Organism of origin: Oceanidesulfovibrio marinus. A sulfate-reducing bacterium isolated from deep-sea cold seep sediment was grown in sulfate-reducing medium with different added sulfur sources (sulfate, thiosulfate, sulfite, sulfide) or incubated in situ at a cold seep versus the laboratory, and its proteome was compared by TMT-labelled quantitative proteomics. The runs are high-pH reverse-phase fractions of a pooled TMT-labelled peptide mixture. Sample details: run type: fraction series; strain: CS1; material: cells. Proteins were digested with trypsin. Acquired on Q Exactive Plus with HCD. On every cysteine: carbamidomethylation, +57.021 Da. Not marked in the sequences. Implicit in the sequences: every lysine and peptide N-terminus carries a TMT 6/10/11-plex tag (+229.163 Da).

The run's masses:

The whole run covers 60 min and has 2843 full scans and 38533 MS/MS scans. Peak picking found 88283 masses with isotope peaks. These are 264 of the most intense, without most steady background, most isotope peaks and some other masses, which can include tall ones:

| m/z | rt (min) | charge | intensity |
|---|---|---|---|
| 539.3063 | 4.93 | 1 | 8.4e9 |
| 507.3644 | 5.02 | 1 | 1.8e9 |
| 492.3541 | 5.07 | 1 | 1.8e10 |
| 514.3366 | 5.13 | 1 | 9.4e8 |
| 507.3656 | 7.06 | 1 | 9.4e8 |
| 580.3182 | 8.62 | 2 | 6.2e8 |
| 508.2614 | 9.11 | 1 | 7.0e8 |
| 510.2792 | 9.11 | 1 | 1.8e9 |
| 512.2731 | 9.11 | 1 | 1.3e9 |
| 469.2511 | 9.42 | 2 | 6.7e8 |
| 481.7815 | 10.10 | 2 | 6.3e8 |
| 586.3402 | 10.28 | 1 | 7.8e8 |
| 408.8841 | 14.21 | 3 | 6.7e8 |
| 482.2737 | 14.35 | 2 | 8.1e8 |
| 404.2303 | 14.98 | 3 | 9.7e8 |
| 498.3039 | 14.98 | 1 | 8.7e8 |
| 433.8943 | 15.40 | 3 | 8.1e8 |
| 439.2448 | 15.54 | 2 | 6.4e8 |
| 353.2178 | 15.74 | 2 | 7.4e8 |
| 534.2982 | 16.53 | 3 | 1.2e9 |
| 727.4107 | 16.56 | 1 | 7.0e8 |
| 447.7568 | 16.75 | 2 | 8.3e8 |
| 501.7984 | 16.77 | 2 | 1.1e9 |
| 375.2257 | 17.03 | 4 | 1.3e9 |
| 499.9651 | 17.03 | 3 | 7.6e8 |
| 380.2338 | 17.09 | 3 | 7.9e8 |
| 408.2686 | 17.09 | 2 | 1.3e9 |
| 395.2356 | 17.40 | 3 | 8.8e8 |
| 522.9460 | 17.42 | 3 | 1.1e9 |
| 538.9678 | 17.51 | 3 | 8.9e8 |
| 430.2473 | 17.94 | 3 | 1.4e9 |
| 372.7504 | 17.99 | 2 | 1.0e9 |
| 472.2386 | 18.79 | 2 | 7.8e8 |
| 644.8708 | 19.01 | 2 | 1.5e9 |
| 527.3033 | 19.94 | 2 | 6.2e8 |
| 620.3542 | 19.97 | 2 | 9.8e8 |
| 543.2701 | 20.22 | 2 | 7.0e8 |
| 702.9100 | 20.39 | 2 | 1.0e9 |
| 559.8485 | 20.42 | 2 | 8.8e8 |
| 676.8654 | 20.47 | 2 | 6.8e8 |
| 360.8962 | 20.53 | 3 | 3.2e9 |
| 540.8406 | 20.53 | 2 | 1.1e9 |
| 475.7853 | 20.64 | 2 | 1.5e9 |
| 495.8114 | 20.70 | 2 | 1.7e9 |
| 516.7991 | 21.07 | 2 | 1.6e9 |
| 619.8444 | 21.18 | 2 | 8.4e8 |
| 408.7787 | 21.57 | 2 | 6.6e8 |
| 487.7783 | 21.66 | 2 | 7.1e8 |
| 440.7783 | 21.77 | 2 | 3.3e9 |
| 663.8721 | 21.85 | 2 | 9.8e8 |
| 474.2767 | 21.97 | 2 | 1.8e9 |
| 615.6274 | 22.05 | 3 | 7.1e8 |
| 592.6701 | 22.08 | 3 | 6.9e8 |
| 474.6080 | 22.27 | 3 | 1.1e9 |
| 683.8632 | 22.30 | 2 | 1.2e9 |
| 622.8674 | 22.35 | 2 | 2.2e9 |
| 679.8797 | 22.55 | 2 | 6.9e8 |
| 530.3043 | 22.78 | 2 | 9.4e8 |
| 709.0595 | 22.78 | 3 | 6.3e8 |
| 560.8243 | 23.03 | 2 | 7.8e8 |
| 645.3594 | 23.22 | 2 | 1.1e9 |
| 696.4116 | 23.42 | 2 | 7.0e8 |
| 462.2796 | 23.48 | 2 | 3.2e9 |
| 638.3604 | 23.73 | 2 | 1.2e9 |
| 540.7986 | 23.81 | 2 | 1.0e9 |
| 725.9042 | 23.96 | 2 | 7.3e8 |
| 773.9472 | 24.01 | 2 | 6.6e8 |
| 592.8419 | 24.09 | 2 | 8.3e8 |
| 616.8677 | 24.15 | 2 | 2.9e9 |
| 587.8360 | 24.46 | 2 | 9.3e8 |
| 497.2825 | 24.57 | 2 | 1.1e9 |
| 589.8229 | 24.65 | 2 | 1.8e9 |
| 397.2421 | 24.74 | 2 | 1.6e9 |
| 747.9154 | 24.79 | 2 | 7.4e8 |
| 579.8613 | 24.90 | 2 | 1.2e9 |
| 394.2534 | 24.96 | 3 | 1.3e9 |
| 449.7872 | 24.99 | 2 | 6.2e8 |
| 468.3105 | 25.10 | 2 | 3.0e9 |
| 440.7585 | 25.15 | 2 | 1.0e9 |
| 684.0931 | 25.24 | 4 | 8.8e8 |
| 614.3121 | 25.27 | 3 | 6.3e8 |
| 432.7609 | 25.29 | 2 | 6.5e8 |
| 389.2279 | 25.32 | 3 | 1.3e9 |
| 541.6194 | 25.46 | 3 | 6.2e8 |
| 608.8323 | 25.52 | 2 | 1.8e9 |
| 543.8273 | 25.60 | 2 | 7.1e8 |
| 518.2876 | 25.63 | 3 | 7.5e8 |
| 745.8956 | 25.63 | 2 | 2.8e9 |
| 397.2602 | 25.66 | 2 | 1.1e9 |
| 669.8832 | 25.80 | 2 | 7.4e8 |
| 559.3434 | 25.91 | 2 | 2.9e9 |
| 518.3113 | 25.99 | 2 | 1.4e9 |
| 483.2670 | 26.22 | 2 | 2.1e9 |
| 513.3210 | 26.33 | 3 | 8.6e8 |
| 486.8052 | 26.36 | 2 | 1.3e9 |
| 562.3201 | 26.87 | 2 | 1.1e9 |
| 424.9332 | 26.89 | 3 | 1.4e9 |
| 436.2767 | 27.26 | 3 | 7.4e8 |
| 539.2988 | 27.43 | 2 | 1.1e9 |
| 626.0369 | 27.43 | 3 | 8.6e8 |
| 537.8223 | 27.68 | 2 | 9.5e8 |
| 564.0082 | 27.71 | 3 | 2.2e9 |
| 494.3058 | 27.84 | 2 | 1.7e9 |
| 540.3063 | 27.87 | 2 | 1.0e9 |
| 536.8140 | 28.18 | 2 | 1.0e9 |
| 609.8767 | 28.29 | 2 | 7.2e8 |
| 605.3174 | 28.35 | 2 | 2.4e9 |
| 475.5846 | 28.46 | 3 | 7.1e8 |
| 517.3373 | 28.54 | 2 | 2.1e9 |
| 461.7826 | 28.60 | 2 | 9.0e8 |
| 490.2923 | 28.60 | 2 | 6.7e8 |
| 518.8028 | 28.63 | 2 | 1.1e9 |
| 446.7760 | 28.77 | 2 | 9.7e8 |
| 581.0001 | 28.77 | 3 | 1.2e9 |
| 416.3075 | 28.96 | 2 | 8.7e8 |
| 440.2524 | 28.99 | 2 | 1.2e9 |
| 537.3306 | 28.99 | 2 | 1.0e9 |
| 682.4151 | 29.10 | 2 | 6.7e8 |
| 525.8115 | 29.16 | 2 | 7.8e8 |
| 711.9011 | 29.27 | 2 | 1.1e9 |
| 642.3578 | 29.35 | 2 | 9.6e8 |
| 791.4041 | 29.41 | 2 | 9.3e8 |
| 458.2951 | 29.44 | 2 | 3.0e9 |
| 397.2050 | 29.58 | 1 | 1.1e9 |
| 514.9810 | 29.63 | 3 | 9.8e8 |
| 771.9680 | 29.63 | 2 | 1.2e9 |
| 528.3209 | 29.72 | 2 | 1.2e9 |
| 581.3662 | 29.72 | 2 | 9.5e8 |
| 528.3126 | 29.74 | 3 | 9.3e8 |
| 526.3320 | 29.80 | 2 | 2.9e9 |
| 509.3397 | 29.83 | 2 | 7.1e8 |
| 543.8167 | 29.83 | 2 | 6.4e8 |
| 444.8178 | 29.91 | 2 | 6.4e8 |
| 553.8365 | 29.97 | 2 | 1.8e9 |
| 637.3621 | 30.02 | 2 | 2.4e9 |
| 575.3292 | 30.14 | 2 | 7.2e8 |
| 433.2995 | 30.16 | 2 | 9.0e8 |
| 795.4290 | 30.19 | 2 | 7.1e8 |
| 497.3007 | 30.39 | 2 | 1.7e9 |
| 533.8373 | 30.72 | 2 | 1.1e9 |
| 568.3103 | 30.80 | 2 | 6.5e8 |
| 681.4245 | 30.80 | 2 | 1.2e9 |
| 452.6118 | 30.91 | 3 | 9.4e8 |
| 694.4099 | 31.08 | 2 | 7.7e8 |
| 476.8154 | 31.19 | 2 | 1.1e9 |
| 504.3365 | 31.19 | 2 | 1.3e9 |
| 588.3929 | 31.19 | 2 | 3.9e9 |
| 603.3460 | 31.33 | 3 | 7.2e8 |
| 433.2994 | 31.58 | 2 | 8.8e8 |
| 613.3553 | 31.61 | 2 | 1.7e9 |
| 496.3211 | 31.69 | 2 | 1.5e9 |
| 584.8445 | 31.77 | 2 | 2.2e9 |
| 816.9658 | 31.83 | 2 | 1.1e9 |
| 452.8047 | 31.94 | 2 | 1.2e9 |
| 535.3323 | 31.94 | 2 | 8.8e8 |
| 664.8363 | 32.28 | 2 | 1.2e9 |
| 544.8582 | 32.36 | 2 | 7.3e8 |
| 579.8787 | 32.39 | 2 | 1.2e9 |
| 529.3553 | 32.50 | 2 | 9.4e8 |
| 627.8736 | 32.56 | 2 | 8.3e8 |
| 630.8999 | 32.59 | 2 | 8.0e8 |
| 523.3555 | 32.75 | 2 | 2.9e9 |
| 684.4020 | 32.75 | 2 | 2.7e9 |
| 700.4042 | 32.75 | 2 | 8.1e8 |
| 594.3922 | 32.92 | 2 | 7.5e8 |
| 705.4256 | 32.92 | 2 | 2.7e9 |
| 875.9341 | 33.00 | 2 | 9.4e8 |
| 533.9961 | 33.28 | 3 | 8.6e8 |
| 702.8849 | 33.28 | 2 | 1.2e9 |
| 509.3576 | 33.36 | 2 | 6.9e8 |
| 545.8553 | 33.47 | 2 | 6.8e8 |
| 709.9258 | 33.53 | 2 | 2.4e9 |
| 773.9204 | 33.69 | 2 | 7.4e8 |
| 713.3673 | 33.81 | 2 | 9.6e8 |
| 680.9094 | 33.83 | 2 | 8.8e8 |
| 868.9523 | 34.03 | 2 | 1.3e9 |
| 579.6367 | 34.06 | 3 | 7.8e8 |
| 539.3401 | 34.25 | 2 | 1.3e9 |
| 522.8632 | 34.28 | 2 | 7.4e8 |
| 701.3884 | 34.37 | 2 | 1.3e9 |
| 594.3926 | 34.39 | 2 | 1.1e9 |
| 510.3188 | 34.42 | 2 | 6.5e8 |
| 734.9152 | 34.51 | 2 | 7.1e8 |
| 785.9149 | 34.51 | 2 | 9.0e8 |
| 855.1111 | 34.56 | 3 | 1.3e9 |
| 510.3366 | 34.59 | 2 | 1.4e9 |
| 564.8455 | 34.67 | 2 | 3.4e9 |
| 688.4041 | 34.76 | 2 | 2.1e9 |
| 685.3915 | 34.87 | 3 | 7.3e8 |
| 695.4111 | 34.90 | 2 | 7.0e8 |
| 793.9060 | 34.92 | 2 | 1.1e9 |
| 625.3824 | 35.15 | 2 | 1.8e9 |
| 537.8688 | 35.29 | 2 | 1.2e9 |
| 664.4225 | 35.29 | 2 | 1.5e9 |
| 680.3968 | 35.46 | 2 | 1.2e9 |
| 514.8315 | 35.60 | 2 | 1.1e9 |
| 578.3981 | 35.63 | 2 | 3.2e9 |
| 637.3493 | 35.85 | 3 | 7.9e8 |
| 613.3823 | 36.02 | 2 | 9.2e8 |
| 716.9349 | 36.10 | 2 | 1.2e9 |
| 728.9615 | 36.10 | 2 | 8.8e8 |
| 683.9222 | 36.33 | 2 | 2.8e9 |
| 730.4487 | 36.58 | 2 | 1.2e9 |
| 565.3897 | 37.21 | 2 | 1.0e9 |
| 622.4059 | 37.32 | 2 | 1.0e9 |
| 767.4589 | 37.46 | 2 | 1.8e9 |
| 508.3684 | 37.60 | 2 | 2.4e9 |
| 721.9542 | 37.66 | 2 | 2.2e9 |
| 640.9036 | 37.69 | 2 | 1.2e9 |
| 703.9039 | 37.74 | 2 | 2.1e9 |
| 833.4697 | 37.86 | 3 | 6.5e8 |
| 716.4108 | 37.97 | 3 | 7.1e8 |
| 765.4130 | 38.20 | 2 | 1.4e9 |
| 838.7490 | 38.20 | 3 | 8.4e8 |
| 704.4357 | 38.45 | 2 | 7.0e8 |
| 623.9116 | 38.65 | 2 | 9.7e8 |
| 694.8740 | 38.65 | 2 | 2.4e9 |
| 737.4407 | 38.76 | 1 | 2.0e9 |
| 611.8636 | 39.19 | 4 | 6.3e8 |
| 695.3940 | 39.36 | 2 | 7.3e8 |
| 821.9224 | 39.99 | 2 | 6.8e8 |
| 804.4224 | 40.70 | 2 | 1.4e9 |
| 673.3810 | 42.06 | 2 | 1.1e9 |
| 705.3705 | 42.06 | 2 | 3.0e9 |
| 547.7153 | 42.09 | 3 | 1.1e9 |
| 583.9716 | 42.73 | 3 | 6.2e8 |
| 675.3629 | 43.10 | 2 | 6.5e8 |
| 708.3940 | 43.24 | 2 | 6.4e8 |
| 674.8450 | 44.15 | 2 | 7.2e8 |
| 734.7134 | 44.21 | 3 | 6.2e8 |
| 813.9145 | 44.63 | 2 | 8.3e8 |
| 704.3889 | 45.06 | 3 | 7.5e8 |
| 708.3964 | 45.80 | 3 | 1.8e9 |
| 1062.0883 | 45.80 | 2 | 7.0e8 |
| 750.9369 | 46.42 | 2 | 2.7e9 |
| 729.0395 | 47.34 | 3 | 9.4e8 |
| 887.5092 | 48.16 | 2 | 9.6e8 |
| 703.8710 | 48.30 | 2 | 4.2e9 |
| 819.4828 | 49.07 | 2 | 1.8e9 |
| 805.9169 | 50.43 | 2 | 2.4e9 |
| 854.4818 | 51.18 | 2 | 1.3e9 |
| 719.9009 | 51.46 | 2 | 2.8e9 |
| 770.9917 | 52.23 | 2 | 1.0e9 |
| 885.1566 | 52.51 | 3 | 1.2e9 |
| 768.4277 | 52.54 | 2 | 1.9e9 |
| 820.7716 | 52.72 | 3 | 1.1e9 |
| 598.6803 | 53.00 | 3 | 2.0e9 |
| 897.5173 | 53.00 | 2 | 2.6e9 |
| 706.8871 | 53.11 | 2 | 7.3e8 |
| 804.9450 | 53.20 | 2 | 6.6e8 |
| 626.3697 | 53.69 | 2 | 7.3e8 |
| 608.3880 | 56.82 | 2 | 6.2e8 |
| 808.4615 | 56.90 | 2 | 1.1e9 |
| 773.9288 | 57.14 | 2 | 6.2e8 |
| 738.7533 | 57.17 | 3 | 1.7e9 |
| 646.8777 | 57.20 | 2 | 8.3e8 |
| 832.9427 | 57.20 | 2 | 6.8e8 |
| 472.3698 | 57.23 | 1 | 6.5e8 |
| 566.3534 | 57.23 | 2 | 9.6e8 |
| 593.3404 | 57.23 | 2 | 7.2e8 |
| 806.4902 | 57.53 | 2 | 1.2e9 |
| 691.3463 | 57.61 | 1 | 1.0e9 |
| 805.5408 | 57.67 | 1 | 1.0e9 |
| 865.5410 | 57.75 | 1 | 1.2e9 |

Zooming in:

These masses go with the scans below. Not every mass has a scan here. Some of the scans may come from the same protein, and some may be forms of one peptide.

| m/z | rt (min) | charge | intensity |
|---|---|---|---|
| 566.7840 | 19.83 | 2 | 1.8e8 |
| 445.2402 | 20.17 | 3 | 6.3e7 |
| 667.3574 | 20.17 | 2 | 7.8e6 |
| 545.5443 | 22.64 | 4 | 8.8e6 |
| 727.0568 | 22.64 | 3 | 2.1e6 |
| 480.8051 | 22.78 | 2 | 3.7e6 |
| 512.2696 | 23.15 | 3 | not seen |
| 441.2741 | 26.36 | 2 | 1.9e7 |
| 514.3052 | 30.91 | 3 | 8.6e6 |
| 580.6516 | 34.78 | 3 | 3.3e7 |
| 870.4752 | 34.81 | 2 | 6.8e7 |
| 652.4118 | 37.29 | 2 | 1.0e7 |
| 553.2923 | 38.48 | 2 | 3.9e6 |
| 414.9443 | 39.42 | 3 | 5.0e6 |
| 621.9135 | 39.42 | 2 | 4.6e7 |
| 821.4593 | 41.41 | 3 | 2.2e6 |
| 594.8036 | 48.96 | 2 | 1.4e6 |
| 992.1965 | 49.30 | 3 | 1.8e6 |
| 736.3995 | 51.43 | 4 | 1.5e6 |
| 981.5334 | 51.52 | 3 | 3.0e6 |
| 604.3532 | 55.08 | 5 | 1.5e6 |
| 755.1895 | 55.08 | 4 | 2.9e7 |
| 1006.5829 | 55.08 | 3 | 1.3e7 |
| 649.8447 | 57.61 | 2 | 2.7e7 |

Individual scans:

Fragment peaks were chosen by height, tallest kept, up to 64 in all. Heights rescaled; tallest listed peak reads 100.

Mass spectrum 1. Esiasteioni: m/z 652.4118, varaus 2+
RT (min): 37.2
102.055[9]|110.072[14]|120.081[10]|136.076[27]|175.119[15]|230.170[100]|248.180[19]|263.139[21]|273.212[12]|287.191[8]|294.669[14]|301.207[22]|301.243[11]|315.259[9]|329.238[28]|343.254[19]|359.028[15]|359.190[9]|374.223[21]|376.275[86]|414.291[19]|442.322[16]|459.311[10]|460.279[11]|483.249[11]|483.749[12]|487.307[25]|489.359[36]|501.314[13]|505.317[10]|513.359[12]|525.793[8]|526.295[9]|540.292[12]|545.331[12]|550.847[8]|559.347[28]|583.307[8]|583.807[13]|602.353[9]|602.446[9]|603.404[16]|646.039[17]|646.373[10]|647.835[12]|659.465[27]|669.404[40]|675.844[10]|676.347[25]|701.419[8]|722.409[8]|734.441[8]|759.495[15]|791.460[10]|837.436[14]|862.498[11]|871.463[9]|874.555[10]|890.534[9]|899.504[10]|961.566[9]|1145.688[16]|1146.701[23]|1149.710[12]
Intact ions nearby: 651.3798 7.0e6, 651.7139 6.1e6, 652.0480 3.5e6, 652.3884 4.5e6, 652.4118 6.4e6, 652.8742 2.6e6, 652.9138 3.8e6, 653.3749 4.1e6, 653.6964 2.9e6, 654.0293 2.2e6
Top hit: ALMGVGAVK
Confidence in the match: 99%
Next best: none found
Annotated peaks: 230.17 tag ion, 273.21 a1, 301.21 b1, 376.28 y1, 414.29 b2, 545.33 b3, 602.35 b4, 603.40 y4, 701.42 b5, 759.50 y6, 890.53 y7

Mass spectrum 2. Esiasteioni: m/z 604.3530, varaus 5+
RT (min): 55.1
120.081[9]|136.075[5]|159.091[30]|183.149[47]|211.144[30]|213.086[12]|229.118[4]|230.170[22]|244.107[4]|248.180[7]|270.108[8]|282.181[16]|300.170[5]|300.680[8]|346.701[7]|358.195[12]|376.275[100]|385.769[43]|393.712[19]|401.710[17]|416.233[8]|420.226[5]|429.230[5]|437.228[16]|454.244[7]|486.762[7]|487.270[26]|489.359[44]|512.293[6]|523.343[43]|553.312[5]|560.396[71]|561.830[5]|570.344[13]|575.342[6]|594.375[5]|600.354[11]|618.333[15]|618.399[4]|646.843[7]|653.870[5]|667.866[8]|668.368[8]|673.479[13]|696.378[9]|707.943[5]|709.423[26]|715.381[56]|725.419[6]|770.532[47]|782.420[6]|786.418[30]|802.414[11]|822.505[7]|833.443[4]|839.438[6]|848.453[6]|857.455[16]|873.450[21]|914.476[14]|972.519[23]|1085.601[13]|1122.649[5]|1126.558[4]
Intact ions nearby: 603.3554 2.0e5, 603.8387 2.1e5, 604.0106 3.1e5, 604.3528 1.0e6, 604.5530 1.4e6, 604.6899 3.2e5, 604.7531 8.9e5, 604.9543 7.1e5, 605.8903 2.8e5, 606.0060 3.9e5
Top hit: ADALDAAGPDPDKPLWGVPIAIK
Confidence in the match: 99%
Next best: none found
Annotated peaks: 159.09 imm(W), 183.15 internal PL-CO, 211.14 internal PL, 213.09 internal PD, 229.12 internal LD, 230.17 tag ion, 244.11 internal WG, 270.11 internal GPD, 282.18 internal PIA, 300.17 internal LW, 376.28 y1, 385.77 y5++, 416.23 b2, 454.24 internal PLWG, 487.27 b3, 489.36 y2, 553.31 internal PLWGV, 560.40 y3, 570.34 internal PDK, 600.35 b4, 673.48 y4, 715.38 b5, 770.53 y5, 782.42 internal PDPDK, 786.42 b6, 839.44 b7-H2O, 848.45 b13++, 857.46 b7, 914.48 b8, 1126.56 b10

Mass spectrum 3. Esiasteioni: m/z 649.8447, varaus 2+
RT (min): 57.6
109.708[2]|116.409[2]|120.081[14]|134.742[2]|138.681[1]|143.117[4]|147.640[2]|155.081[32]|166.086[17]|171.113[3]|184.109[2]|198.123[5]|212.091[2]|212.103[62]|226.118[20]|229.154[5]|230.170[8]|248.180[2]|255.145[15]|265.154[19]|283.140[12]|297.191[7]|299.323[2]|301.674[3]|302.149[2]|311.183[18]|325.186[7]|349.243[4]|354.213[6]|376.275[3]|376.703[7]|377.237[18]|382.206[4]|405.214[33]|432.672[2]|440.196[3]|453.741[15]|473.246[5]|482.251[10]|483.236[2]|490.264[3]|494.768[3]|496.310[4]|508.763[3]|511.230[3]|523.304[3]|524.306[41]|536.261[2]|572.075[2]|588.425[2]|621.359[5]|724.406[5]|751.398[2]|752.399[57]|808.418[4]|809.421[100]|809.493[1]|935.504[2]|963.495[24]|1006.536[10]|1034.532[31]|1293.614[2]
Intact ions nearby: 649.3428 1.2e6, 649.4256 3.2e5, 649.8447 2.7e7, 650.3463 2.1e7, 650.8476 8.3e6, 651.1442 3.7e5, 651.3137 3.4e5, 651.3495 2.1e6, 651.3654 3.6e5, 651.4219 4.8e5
Top hit: FFPMGPGAVF
Confidence in the match: 99%
Next best: none found
Annotated peaks: 120.08 imm(F), 143.12 internal AV-CO, 155.08 internal GP, 166.09 y1, 171.11 internal AV, 212.10 internal GPG, 226.12 internal PGA, 230.17 tag ion, 265.15 y2, 283.14 internal GPGA, 325.19 internal PGAV, 349.24 a1, 377.24 b1, 440.20 internal PMGPG, 490.26 y5, 496.31 a2, 511.23 internal PMGPGA, 524.31 b2, 621.36 b3, 724.41 a4, 752.40 b4, 809.42 b5, 935.50 a7, 963.50 b7, 1006.54 a8, 1034.53 b8

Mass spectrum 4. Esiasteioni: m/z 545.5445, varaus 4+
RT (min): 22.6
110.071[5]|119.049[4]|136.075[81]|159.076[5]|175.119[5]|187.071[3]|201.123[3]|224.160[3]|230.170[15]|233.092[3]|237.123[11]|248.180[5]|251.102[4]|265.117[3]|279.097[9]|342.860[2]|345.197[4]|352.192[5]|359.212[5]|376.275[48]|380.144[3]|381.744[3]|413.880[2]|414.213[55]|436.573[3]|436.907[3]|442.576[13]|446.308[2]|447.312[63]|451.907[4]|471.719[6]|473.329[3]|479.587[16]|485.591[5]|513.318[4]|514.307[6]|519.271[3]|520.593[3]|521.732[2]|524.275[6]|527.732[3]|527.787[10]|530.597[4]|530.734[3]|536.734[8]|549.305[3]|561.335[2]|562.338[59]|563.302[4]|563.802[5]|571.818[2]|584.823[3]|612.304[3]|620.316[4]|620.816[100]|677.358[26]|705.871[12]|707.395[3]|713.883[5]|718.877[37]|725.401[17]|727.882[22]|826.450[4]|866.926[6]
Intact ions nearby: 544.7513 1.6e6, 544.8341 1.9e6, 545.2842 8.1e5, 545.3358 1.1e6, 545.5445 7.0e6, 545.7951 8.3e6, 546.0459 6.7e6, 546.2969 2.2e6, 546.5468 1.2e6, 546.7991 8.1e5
Top hit: DVYRPGHADITYDAK
Confidence in the match: 99%
Next best: none found
Annotated peaks: 110.07 imm(H), 136.08 imm(Y), 159.08 internal AD-CO, 187.07 internal AD, 224.16 y2++, 230.17 tag ion, 237.12 internal TY-CO, 251.10 internal YD-CO, 265.12 internal TY, 279.10 internal YD, 345.20 b1, 352.19 b7+++, 376.28 y1, 380.14 internal TYD, 414.21 b9+++, 447.31 y2, 451.91 b10+++, 485.59 b11+++, 519.27 b7-NH3++, 527.79 b7++, 562.34 y3, 563.30 b8++, 563.80 b8++ iso1, 612.30 b9-NH3++, 620.82 b9++, 677.36 b10++, 707.40 y4-H2O, 718.88 b11-H2O++, 725.40 y4, 727.88 b11++, 826.45 y5, 866.93 b13++

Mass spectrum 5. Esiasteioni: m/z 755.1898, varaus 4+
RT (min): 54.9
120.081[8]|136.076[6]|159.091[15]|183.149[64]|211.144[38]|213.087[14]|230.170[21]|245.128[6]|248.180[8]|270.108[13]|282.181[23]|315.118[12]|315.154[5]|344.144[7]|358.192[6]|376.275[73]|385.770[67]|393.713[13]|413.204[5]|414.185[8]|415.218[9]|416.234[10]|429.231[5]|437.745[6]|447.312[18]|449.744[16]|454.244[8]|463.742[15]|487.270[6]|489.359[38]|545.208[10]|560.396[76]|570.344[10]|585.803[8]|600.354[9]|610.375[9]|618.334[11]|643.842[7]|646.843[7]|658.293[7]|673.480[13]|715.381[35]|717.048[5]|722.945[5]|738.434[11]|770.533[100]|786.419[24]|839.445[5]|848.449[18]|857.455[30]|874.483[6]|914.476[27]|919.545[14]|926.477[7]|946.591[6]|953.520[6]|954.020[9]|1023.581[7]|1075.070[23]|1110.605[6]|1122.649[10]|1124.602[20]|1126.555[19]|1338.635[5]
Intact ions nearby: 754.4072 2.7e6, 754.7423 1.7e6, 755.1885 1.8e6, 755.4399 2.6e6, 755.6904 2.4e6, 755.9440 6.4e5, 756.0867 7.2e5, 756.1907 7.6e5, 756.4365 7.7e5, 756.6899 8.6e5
The same neutral mass as scan 2, in a different charge state and at about the same time. The peaks in common include that scan's b10, b13++, y1, y2, y3, y4, y5 and y5++.
Top hit: ADALDAAGPDPDKPLWGVPIAIK
Confidence in the match: 99%
Next best: none found
Annotated peaks: 159.09 imm(W), 183.15 internal PL-CO, 211.14 internal PL, 213.09 internal PD, 230.17 tag ion, 270.11 internal GPD, 282.18 internal PIA, 376.28 y1, 385.77 y5++, 416.23 b2, 454.24 internal PLWG, 487.27 b3, 489.36 y2, 560.40 y3, 570.34 internal PDK, 600.35 b4, 673.48 y4, 715.38 b5, 770.53 y5, 786.42 b6, 839.45 b7-H2O, 848.45 b13++, 857.46 b7, 914.48 b8, 946.59 y13++, 953.52 b15++, 954.02 b15++ iso1, 1075.07 b17++, 1124.60 b18++, 1126.56 b10, 1338.64 b12

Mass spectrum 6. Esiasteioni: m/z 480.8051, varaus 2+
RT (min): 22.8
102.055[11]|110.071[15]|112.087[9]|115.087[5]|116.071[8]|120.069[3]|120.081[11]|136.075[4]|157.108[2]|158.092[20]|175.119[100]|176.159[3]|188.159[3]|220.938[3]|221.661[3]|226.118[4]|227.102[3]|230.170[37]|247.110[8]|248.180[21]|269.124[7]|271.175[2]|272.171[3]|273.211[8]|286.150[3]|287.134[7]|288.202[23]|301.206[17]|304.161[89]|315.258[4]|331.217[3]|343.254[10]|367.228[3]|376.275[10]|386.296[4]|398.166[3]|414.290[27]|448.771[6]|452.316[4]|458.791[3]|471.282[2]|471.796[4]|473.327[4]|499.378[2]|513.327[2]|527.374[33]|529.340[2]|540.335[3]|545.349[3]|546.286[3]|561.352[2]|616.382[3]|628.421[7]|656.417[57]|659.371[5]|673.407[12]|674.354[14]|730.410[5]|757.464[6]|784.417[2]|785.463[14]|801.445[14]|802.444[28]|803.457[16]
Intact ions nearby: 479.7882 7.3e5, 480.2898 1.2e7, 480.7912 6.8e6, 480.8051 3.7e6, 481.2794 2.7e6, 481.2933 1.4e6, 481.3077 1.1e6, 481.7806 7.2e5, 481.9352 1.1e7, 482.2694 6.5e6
Top hit: TTLAGIR
Confidence in the match: 99%
Next best: none found
Annotated peaks: 112.09 imm(R-NH3), 157.11 y1-H2O, 158.09 y1-NH3, 175.12 y1, 230.17 tag ion, 271.18 y2-NH3, 288.20 y2, 331.22 b1, 471.80 p-H2O++, 529.34 y5, 545.35 b3, 616.38 b4, 673.41 b5

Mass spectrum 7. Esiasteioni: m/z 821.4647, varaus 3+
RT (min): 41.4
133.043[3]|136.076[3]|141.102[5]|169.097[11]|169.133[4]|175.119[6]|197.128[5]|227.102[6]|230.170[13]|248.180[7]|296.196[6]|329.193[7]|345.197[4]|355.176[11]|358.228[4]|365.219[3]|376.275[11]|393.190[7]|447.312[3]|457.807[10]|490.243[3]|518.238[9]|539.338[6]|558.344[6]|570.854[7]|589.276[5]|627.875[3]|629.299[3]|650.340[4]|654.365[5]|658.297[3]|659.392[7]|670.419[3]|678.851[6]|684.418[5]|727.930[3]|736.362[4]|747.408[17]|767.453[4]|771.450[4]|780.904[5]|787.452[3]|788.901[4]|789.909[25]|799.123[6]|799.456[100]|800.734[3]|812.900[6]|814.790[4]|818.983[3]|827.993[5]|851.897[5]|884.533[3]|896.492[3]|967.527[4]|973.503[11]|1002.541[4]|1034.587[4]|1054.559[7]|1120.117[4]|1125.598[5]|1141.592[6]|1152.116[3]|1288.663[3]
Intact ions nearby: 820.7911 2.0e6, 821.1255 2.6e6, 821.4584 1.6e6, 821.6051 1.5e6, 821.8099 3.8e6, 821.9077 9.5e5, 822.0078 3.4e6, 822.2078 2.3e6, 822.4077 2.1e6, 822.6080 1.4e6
Top hit: DVIKPEGGISSIIGAGDAM[+15.9949]R isolated at M+2
Confidence in the match: 90%
Next best: none found
Annotated peaks: 175.12 y1, 230.17 tag ion, 329.19 y3-CH4SO, 345.20 b1, 393.19 y3, 457.81 b4++, 539.34 b3-H2O, 570.85 b6++, 627.88 b8++, 629.30 y7-CH4SO, 684.42 b9++, 727.93 b10++, 771.45 b11++, 799.46 p-CH4SO+++, 814.79 p-H2O+++, 818.98 b12-H2O++, 827.99 b12++, 884.53 b13++, 1034.59 b17++

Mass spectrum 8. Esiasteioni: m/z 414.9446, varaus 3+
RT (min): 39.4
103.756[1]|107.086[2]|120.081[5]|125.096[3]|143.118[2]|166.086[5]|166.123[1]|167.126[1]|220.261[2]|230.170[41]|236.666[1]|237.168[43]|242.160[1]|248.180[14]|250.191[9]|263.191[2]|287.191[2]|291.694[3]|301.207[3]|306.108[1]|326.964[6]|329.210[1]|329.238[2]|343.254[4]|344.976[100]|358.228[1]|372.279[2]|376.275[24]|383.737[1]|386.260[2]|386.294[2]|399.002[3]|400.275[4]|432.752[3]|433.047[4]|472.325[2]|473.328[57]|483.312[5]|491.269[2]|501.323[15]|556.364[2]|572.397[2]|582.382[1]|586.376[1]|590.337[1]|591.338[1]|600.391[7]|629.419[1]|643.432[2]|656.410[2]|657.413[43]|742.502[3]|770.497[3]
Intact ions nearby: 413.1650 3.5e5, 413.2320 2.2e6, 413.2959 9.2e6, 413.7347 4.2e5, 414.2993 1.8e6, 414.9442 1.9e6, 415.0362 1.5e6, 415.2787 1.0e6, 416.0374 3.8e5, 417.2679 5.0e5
Top hit: GLTVGLPK
Confidence in the match: 99%
Next best: none found
Annotated peaks: 230.17 tag ion, 237.17 y2++, 287.19 b1, 372.28 a2, 376.28 y1, 400.28 b2, 473.33 y2, 483.31 b3-H2O, 501.32 b3, 572.40 a4, 582.38 b4-H2O, 600.39 b4, 629.42 a5, 643.43 y4, 657.41 b5, 742.50 y5, 770.50 b6

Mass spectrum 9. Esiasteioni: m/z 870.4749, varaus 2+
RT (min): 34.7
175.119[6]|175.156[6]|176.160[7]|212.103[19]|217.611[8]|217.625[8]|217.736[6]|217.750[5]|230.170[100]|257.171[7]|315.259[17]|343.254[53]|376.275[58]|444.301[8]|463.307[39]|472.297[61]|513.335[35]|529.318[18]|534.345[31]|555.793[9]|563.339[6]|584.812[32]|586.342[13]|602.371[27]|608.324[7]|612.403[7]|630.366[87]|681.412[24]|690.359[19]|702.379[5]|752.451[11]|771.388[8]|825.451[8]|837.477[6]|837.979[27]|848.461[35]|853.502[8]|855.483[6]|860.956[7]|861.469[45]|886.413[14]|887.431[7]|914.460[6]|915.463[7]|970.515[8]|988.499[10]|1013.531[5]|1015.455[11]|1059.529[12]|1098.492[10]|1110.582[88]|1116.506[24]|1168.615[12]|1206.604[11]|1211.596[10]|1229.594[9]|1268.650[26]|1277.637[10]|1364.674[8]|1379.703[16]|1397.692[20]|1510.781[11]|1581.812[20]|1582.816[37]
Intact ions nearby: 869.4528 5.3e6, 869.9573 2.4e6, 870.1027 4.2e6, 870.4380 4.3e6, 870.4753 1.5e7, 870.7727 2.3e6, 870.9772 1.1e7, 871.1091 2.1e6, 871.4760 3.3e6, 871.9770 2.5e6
Top hit: LEGTPCTAFASK
Confidence in the match: 99%
Next best: none found
Annotated peaks: 230.17 tag ion, 315.26 a1, 343.25 b1, 376.28 y1, 444.30 a2, 463.31 y2, 472.30 b2, 529.32 b3, 534.35 y3, 555.79 y8++, 602.37 a4, 630.37 b4, 681.41 y4, 752.45 y5, 853.50 y6, 861.47 p-H2O++, 988.50 b7, 1013.53 y7, 1059.53 b8, 1110.58 y8, 1206.60 b9, 1268.65 y10, 1277.64 b10, 1364.67 b11, 1397.69 y11

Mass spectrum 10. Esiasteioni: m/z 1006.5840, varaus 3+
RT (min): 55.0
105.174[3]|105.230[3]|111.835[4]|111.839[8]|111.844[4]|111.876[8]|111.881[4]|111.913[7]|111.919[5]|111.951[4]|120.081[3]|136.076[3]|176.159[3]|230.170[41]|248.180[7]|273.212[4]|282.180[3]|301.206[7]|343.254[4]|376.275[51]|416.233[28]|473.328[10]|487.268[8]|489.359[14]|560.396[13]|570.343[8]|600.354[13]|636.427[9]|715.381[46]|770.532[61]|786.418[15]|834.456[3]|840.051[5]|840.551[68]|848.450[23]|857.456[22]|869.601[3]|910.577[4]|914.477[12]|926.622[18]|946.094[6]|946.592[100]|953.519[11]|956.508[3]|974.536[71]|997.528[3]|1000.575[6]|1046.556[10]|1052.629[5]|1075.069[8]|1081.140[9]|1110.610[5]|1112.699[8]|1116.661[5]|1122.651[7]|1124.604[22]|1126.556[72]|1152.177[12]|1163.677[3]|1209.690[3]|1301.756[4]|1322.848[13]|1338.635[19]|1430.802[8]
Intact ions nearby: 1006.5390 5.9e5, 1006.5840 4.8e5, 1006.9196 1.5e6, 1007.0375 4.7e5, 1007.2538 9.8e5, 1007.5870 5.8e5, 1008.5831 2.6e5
The same neutral mass as scan 5, in a different charge state and at about the same time. Shared peaks include scan 5's b15++, b17++, b18++, y1, y2, y3, y5 and y13++.
Top hit: ADALDAAGPDPDKPLWGVPIAIK
Confidence in the match: 99%
Next best: none found
Annotated peaks: 230.17 tag ion, 273.21 a1, 282.18 internal PIA, 301.21 b1, 376.28 y1, 416.23 b2, 487.27 b3, 489.36 y2, 560.40 y3, 570.34 internal PDK, 600.35 b4, 715.38 b5, 770.53 y5, 786.42 b6, 840.55 y11++, 848.45 b13++, 857.46 b7, 869.60 y6, 914.48 b8, 926.62 y7, 946.59 y13++, 953.52 b15++, 1000.58 p-H2O+++, 1046.56 b16++, 1052.63 y15++, 1075.07 b17++, 1081.14 y16++, 1112.70 y8, 1116.66 y17++, 1124.60 b18++, 1126.56 b10, 1152.18 y18++, 1209.69 y19++, 1301.76 y21++, 1322.85 y10, 1338.64 b12

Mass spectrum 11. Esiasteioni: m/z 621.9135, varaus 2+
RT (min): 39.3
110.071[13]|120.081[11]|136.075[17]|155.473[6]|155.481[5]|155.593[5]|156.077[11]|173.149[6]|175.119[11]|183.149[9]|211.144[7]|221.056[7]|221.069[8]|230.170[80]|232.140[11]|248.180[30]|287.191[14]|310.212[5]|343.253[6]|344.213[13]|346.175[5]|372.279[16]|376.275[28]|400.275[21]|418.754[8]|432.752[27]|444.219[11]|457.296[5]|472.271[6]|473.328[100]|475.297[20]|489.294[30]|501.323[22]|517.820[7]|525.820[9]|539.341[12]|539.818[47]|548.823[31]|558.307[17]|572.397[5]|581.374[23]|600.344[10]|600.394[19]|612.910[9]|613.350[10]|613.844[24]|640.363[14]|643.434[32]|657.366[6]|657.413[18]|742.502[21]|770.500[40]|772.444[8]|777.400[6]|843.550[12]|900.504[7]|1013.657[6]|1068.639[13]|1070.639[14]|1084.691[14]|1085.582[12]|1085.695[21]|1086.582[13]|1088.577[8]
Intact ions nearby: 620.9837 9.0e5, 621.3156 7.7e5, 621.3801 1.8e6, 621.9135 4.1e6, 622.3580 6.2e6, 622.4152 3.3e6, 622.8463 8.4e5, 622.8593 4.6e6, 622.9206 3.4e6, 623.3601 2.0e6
The same neutral mass as scan 8, in a different charge state and at about the same time. The peaks in common include that scan's b3, b4, b5, b6, y1, y2, y4 and y5.
Top hit: GLTVGLPK
Confidence in the match: 99%
Next best: none found
Annotated peaks: 230.17 tag ion, 287.19 b1, 372.28 a2, 376.28 y1, 400.28 b2, 473.33 y2, 501.32 b3, 572.40 a4, 600.39 b4, 612.91 p-H2O++, 643.43 y4, 657.41 b5, 742.50 y5, 770.50 b6, 843.55 y6

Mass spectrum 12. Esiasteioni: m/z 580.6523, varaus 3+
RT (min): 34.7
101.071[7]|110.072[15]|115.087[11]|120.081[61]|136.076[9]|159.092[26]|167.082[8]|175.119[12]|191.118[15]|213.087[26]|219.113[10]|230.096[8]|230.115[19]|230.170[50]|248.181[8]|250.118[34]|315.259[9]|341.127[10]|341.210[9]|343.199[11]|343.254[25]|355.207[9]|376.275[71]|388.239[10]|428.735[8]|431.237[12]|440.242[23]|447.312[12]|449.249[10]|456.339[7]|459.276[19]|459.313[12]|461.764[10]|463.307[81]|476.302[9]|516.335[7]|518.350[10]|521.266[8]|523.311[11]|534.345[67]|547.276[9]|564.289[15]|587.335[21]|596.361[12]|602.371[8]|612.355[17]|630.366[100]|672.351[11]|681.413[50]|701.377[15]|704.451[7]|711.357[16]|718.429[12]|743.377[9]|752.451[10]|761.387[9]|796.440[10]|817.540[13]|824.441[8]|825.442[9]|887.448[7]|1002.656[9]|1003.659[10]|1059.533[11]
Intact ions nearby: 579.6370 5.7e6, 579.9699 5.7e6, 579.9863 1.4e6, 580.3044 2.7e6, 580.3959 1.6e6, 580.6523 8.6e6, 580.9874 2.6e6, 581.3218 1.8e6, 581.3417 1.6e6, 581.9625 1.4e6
The same neutral mass as scan 9, at another charge and at about the same time. The peaks in common include that scan's b1, b4, b8, y1, y2, y3, y4 and y5.
Top hit: LEGTPCTAFASK
Confidence in the match: 99%
Next best: none found
Annotated peaks: 120.08 imm(F), 191.12 internal AF-CO, 219.11 internal AF, 230.17 tag ion, 315.26 a1, 341.21 y4++, 343.25 b1, 376.28 y1, 463.31 y2, 516.34 y3-H2O, 534.35 y3, 547.28 y8-NH3++, 602.37 a4, 612.36 b4-H2O, 630.37 b4, 681.41 y4, 752.45 y5, 887.45 b6, 1059.53 b8
Likely interfering peptide: GTAQNPDIFFQNR (3+, m/z 579.64): 175.12 y1, 388.24 b2, 459.28 b3, 564.29 y4, 587.34 b4, 701.38 b5, 711.36 y5, 824.44 y6

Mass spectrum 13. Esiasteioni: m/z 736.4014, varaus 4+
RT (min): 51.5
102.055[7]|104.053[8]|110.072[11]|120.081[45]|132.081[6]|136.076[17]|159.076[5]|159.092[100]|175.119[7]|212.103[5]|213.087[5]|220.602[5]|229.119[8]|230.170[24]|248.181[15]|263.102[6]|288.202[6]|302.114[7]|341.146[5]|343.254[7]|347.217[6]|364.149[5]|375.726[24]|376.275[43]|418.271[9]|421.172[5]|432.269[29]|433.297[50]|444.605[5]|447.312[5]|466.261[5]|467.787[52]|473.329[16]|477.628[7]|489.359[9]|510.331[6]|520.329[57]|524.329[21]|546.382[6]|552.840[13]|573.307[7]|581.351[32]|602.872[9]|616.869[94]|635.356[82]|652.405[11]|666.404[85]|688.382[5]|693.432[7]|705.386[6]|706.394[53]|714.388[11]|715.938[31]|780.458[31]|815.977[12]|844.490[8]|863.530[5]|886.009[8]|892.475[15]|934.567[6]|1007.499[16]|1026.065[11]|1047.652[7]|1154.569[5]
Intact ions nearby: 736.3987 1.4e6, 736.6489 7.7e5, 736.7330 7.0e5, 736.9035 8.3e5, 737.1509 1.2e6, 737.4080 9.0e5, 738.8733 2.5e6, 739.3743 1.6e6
Top hit: IVGGHGLAIGGAVVEAGTFDWADSGK
Confidence in the match: 99%
Next best: none found
Annotated peaks: 102.06 imm(E), 110.07 imm(H), 120.08 imm(F), 159.08 internal GT, 159.09 imm(W), 229.12 internal VE, 230.17 tag ion, 263.10 internal FD, 302.11 internal DW, 343.25 b1, 347.22 b5++, 364.15 internal TFD, 375.73 b6++, 376.28 y1, 421.17 internal GTFD, 432.27 b7++, 433.30 y2, 467.79 b8++, 520.33 y3, 524.33 b9++, 552.84 b10++, 581.35 b11++, 616.87 b12++, 635.36 y4, 666.40 b13++, 688.38 y5-H2O, 706.39 y5, 715.94 b14++, 780.46 b15++, 815.98 b16++, 844.49 b17++, 863.53 b7, 886.01 b18-H2O++, 892.48 y6, 934.57 b8, 1007.50 y7, 1026.07 b20++, 1047.65 b9, 1154.57 y8

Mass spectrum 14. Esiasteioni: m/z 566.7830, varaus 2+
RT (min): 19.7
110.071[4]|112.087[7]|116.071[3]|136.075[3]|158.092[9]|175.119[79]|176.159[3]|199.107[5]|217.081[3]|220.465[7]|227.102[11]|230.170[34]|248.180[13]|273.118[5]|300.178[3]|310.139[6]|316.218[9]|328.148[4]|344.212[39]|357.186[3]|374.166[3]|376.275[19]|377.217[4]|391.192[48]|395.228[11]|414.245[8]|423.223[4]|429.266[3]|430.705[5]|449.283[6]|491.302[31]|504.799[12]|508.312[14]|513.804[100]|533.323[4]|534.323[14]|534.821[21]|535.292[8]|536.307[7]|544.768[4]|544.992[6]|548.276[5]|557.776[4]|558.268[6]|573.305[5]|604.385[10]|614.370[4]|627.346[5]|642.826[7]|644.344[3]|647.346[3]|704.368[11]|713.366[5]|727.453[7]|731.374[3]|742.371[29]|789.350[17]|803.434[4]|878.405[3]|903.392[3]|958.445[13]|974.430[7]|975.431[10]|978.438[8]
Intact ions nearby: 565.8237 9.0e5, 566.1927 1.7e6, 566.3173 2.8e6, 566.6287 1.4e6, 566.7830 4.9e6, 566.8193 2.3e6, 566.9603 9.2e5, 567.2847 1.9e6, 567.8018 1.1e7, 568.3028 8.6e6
Top hit: NPWDTDR
Confidence in the match: 95%
Next best: none found
Annotated peaks: 112.09 imm(R-NH3), 158.09 y1-NH3, 175.12 y1, 230.17 tag ion, 273.12 y2-NH3, 316.22 a1, 344.21 b1, 374.17 y3-NH3, 391.19 y3, 557.78 p-H2O++, 558.27 p-NH3++, 627.35 b3, 742.37 b4, 789.35 y6, 958.45 b6

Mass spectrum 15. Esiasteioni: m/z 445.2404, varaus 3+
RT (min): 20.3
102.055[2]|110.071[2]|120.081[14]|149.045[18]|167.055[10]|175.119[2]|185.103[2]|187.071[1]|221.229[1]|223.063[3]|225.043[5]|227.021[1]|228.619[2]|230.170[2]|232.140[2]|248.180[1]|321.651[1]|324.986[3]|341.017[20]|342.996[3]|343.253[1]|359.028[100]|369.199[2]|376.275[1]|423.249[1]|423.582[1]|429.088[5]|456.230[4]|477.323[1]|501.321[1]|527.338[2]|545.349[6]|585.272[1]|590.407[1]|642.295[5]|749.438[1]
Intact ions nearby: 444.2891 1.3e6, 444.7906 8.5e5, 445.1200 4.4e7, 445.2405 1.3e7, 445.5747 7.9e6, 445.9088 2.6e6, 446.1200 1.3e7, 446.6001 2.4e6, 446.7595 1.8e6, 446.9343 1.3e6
Top hit: LTTFGESHGR
Confidence in the match: 99%
Next best: none found
Annotated peaks: 102.06 imm(E), 110.07 imm(H), 120.08 imm(F), 175.12 y1, 185.10 y3++, 228.62 y4++, 230.17 tag ion, 232.14 y2, 321.65 y6++, 343.25 b1, 369.20 y3, 456.23 y4, 527.34 b3-H2O, 545.35 b3, 585.27 y5, 642.30 y6, 749.44 b5

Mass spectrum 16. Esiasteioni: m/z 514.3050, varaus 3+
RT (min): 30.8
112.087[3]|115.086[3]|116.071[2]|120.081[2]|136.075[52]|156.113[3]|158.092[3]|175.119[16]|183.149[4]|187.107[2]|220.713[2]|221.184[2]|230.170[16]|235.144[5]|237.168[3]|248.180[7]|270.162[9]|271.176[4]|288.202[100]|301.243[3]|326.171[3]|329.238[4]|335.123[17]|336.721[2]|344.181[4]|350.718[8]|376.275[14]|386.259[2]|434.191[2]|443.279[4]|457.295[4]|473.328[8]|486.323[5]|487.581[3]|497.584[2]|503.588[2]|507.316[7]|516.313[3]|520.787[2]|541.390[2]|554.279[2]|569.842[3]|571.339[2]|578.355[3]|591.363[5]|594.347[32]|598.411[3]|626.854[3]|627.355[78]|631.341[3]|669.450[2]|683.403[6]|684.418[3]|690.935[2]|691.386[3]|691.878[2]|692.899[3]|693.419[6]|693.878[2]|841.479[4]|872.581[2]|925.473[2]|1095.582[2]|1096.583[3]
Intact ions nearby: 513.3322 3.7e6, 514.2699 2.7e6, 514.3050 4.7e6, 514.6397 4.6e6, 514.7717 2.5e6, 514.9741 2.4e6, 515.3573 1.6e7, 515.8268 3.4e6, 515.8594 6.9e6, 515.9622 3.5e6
Top hit: VGGTRPIDLDIR
Confidence in the match: 99%
Next best: none found
Annotated peaks: 112.09 imm(R-NH3), 158.09 y1-NH3, 175.12 y1, 230.17 tag ion, 271.18 y2-NH3, 288.20 y2, 301.24 a1, 326.17 internal PID, 329.24 b1, 350.72 b5++, 386.26 b2, 443.28 b3, 516.31 y4, 554.28 internal PIDLD, 569.84 b9++, 627.36 b10++, 631.34 y5, 683.40 b5-NH3, 841.48 y7

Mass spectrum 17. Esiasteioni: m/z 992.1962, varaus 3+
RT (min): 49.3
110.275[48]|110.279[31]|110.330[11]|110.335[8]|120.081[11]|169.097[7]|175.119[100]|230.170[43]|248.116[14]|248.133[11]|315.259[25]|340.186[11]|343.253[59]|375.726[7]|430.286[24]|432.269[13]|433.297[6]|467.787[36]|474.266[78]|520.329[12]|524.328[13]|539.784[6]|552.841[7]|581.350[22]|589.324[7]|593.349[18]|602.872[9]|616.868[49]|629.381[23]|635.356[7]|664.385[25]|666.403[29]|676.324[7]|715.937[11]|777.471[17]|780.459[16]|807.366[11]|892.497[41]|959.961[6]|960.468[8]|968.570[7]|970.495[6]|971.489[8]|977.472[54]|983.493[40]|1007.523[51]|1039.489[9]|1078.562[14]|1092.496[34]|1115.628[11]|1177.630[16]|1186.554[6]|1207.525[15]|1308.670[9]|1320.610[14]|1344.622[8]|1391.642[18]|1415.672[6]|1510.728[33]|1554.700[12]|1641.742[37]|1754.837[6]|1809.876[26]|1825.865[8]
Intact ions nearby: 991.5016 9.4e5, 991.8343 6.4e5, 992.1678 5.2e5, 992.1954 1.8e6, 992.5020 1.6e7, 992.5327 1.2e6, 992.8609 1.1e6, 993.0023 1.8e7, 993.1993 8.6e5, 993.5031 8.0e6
Against scan 13, this peptide measures about 31.99 Da heavier. Shared peaks include scan 13's b11++, b12++, b13++, b14++, b15++, y2, y3 and y4. Moved by the same mass: that scan's y7 to 1039.49, y8 to 1186.55.
Top hit: IVGGHGLAIGGAVVEAGTFDW[+31.9898]ADSGK
Confidence in the match: 85%
Next best: something unlisted 15%
Annotated peaks: 120.08 imm(F), 230.17 tag ion, 315.26 a1, 343.25 b1, 375.73 b6++, 432.27 b7++, 433.30 y2, 467.79 b8++, 520.33 y3, 524.33 b9++, 552.84 b10++, 581.35 b11++, 616.87 b12++, 635.36 y4, 666.40 b13++, 715.94 b14++, 780.46 b15++, 1039.49 y7, 1186.55 y8, 1344.62 y10, 1415.67 y11

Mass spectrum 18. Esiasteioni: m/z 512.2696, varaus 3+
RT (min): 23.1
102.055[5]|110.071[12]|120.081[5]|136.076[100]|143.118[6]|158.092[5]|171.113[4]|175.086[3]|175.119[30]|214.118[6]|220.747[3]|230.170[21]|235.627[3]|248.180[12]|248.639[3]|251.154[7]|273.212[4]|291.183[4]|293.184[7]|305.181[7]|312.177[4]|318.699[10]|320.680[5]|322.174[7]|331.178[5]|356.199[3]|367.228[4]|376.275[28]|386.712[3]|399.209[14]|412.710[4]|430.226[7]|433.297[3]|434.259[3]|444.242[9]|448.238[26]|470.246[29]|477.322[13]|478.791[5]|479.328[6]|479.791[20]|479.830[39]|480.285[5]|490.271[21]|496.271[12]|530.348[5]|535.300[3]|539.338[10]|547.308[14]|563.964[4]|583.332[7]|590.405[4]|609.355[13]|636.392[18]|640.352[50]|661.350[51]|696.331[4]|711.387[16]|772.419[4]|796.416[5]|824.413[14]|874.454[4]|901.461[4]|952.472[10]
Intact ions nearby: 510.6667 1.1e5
Top hit: W[+31.9898]VNYAGLASHR
Confidence in the match: 90%
Next best: none found
Annotated peaks: 110.07 imm(H), 136.08 imm(Y), 143.12 internal GL-CO, 158.09 y1-NH3, 171.11 internal GL, 175.12 y1, 214.12 internal VN, 230.17 tag ion, 235.63 y4++, 312.18 y2, 320.68 y6++, 356.20 y7++, 399.21 y3, 448.24 b1, 470.25 y4, 547.31 b2, 583.33 y5, 640.35 y6, 661.35 b3, 711.39 y7, 796.42 a4, 824.41 b4, 874.45 y8, 952.47 b6

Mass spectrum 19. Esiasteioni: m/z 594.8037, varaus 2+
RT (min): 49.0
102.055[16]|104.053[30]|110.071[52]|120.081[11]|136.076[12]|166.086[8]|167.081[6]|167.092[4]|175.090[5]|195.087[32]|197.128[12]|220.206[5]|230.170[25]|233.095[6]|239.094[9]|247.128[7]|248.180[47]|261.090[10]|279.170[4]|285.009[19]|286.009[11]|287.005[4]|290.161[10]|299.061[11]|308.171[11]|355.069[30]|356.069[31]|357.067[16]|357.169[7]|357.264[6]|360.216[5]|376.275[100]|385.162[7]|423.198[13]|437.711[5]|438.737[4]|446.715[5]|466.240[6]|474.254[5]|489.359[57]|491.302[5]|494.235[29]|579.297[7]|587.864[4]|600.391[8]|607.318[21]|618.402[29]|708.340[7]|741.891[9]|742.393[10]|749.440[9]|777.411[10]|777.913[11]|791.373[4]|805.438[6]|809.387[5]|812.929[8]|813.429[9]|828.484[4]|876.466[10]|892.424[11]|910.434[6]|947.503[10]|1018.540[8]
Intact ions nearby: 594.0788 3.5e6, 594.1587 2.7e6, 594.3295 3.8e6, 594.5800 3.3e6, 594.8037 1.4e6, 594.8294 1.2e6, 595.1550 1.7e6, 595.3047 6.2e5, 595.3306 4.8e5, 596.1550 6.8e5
Top hit: SFDETTLF
Confidence in the match: 70%
Next best: something unlisted 30%
Annotated peaks: 102.06 imm(E), 120.08 imm(F), 166.09 y1, 230.17 tag ion, 279.17 y2, 579.30 b3, 708.34 b4, 791.37 b5-H2O, 809.39 b5, 892.42 b6-H2O, 910.43 b6

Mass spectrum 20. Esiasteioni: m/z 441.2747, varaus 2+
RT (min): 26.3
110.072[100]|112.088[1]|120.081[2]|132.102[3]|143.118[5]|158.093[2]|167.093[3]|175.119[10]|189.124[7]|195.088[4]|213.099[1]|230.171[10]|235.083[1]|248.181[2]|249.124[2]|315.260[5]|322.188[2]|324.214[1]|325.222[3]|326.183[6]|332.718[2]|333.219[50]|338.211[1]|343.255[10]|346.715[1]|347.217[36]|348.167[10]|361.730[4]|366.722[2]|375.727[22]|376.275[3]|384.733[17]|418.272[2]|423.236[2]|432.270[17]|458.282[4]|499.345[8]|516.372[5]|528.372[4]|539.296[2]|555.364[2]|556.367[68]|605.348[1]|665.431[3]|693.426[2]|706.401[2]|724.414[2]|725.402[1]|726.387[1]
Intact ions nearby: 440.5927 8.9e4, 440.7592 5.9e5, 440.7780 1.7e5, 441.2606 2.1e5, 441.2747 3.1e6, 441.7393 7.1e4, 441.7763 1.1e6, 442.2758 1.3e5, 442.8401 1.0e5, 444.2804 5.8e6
Relative to scan 13, the neutral mass is about 2061.04 Da lighter. Shared peaks include scan 13's b1, b5++ and b6++.
Top hit: IVGGHGL
Confidence in the match: 85%
Next best: something unlisted 15%
Annotated peaks: 110.07 imm(H), 132.10 y1, 167.09 internal GH-CO, 189.12 y2, 195.09 internal GH, 230.17 tag ion, 315.26 a1, 326.18 y3, 338.21 b5-H2O++, 343.26 b1, 347.22 b5++, 366.72 b6-H2O++, 375.73 b6++, 432.27 p-H2O++, 499.35 b3, 528.37 a4, 539.30 y6, 556.37 b4, 665.43 a5, 693.43 b5

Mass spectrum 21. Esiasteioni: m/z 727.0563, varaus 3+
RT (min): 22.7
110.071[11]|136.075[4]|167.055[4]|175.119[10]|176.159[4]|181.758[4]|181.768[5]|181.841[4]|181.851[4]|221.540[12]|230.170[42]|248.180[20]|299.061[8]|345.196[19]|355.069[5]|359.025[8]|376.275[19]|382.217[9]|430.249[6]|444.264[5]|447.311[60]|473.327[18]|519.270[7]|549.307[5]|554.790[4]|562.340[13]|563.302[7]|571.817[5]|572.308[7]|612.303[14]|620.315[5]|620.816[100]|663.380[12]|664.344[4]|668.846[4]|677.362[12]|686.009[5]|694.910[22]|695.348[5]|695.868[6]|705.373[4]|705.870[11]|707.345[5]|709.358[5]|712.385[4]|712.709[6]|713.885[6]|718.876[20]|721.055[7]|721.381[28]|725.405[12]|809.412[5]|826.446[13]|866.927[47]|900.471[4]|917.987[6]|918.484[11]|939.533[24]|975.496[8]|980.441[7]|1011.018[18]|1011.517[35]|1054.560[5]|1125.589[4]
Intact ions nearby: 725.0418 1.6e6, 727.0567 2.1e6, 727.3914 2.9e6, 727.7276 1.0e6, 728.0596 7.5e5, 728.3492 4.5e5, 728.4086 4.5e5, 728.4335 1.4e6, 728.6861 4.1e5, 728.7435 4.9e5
The same neutral mass as scan 4, in a different charge state and at about the same time. The peaks in common include that scan's b9++, b10++, b13++, y1, y2, y3, y4 and y5.
Top hit: DVYRPGHADITYDAK
Confidence in the match: 99%
Next best: none found
Annotated peaks: 110.07 imm(H), 136.08 imm(Y), 230.17 tag ion, 345.20 b1, 376.28 y1, 382.22 b4++, 444.26 b2, 447.31 y2, 519.27 b7-NH3++, 554.79 b8-NH3++, 562.34 y3, 563.30 b8++, 612.30 b9-NH3++, 620.82 b9++, 668.85 b10-NH3++, 677.36 b10++, 718.88 b11-H2O++, 721.06 p-H2O+++, 721.38 p-NH3+++, 725.41 y4, 809.41 b12++, 826.45 y5, 866.93 b13++, 900.47 b6-NH3, 917.99 y14++, 918.48 y14++ iso1, 939.53 y6, 1054.56 b7, 1125.59 b8

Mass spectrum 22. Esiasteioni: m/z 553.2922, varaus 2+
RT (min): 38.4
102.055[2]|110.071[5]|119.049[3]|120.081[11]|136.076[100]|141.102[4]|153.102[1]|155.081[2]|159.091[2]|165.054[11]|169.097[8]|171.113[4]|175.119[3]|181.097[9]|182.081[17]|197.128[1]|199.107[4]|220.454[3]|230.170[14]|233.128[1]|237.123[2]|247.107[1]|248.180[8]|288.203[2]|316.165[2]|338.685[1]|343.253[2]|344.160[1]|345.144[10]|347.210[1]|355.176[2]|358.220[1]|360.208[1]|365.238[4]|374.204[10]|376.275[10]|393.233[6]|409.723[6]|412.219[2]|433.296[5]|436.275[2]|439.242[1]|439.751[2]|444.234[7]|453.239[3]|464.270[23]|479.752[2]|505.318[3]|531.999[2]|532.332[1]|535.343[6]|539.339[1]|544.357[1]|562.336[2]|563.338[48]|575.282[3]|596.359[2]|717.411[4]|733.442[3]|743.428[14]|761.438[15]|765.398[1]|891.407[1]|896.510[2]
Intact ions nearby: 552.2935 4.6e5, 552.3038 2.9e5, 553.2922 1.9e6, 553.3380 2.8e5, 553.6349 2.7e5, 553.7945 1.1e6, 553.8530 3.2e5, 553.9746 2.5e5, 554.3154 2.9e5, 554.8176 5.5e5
Top hit: YAVPTYY
Confidence in the match: 90%
Next best: none found
Annotated peaks: 136.08 imm(Y), 171.11 internal AV, 181.10 internal PT-H2O, 182.08 y1, 197.13 internal VP, 199.11 internal PT, 230.17 tag ion, 345.14 y2, 365.24 a1, 393.23 b1, 436.28 a2, 464.27 b2, 535.34 a3, 563.34 b3, 733.44 a5, 743.43 b5-H2O, 761.44 b5

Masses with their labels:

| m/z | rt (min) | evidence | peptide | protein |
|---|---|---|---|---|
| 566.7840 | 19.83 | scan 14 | NPWDTDR | gatA |
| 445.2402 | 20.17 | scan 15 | LTTFGESHGR | aroC |
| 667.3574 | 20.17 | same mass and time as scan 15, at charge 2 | LTTFGESHGR | aroC |
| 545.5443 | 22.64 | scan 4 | DVYRPGHADITYDAK | aroC |
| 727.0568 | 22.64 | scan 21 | DVYRPGHADITYDAK | aroC |
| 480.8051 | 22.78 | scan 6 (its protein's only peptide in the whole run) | TTLAGIR | histidine kinase (A0A6P1ZDX3) (rests on one peptide) |
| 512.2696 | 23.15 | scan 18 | W[+31.9898]VNYAGLASHR | Aminotransferase class V-fold PLP-dependent enzyme (A0ABX6N9W3) |
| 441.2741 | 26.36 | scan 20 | IVGGHGL | Aminotransferase class V-fold PLP-dependent enzyme (A0ABX6N9W3) |
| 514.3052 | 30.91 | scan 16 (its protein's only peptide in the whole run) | VGGTRPIDLDIR | Sigma-54-dependent Fis family transcriptional regulator (A0A6P1ZCE1) (rests on one peptide) |
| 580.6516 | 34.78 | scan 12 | LEGTPCTAFASK | Aminotransferase class V-fold PLP-dependent enzyme (A0ABX6N9W3) |
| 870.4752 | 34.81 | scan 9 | LEGTPCTAFASK | Aminotransferase class V-fold PLP-dependent enzyme (A0ABX6N9W3) |
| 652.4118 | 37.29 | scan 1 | ALMGVGAVK | aroC |
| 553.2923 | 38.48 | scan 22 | YAVPTYY | gatA |
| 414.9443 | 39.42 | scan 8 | GLTVGLPK | gatA |
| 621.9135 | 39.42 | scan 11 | GLTVGLPK | gatA |
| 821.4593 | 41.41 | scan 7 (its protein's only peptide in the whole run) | DVIKPEGGISSIIGAGDAM[+15.9949]R isolated at M+2 | Sigma-54-dependent Fis family transcriptional regulator (A0A6P1ZCE1) (rests on one peptide) |
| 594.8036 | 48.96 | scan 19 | SFDETTLF (uncertain) | gatA, if the peptide is right |
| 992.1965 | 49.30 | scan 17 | IVGGHGLAIGGAVVEAGTFDW[+31.9898]ADSGK | Aminotransferase class V-fold PLP-dependent enzyme (A0ABX6N9W3) |
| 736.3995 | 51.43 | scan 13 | IVGGHGLAIGGAVVEAGTFDWADSGK | Aminotransferase class V-fold PLP-dependent enzyme (A0ABX6N9W3) |
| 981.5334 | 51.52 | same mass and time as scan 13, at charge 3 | IVGGHGLAIGGAVVEAGTFDWADSGK | Aminotransferase class V-fold PLP-dependent enzyme (A0ABX6N9W3) |
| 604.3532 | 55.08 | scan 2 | ADALDAAGPDPDKPLWGVPIAIK | gatA |
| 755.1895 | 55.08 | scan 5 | ADALDAAGPDPDKPLWGVPIAIK | gatA |
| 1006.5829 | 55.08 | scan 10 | ADALDAAGPDPDKPLWGVPIAIK | gatA |
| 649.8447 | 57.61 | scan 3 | FFPMGPGAVF | Aminotransferase class V-fold PLP-dependent enzyme (A0ABX6N9W3) |

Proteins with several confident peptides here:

- Scans 1, 4, 15 and 21: 3 peptides of Chorismate synthase (aroC, A0ABX6NEE7). These scans cover residues 12-21, 101-115 and 236-244 of its 359 residues.
- Scans 2, 5, 8, 10, 11, 14 and 22: 4 peptides of Glutamyl-tRNA(Gln) amidotransferase subunit A (gatA, A0ABX6NMF5). These scans cover residues 56-78, 142-148, 259-266 and 305-311 of its 490 residues. Scan 19 may belong here too.
- Scans 3, 9, 12, 13, 17, 18 and 20: 5 peptides of Aminotransferase class V-fold PLP-dependent enzyme (E8L03_00025, A0ABX6N9W3). These scans cover residues 208-233, 256-267, 321-331 and 339-348 of its 433 residues.
- Scans 7 and 16: 2 peptides of Sigma-54-dependent Fis family transcriptional regulator (DQK91_17845, A0A6P1ZCE1). These scans cover residues 133-152 and 268-279 of its 448 residues.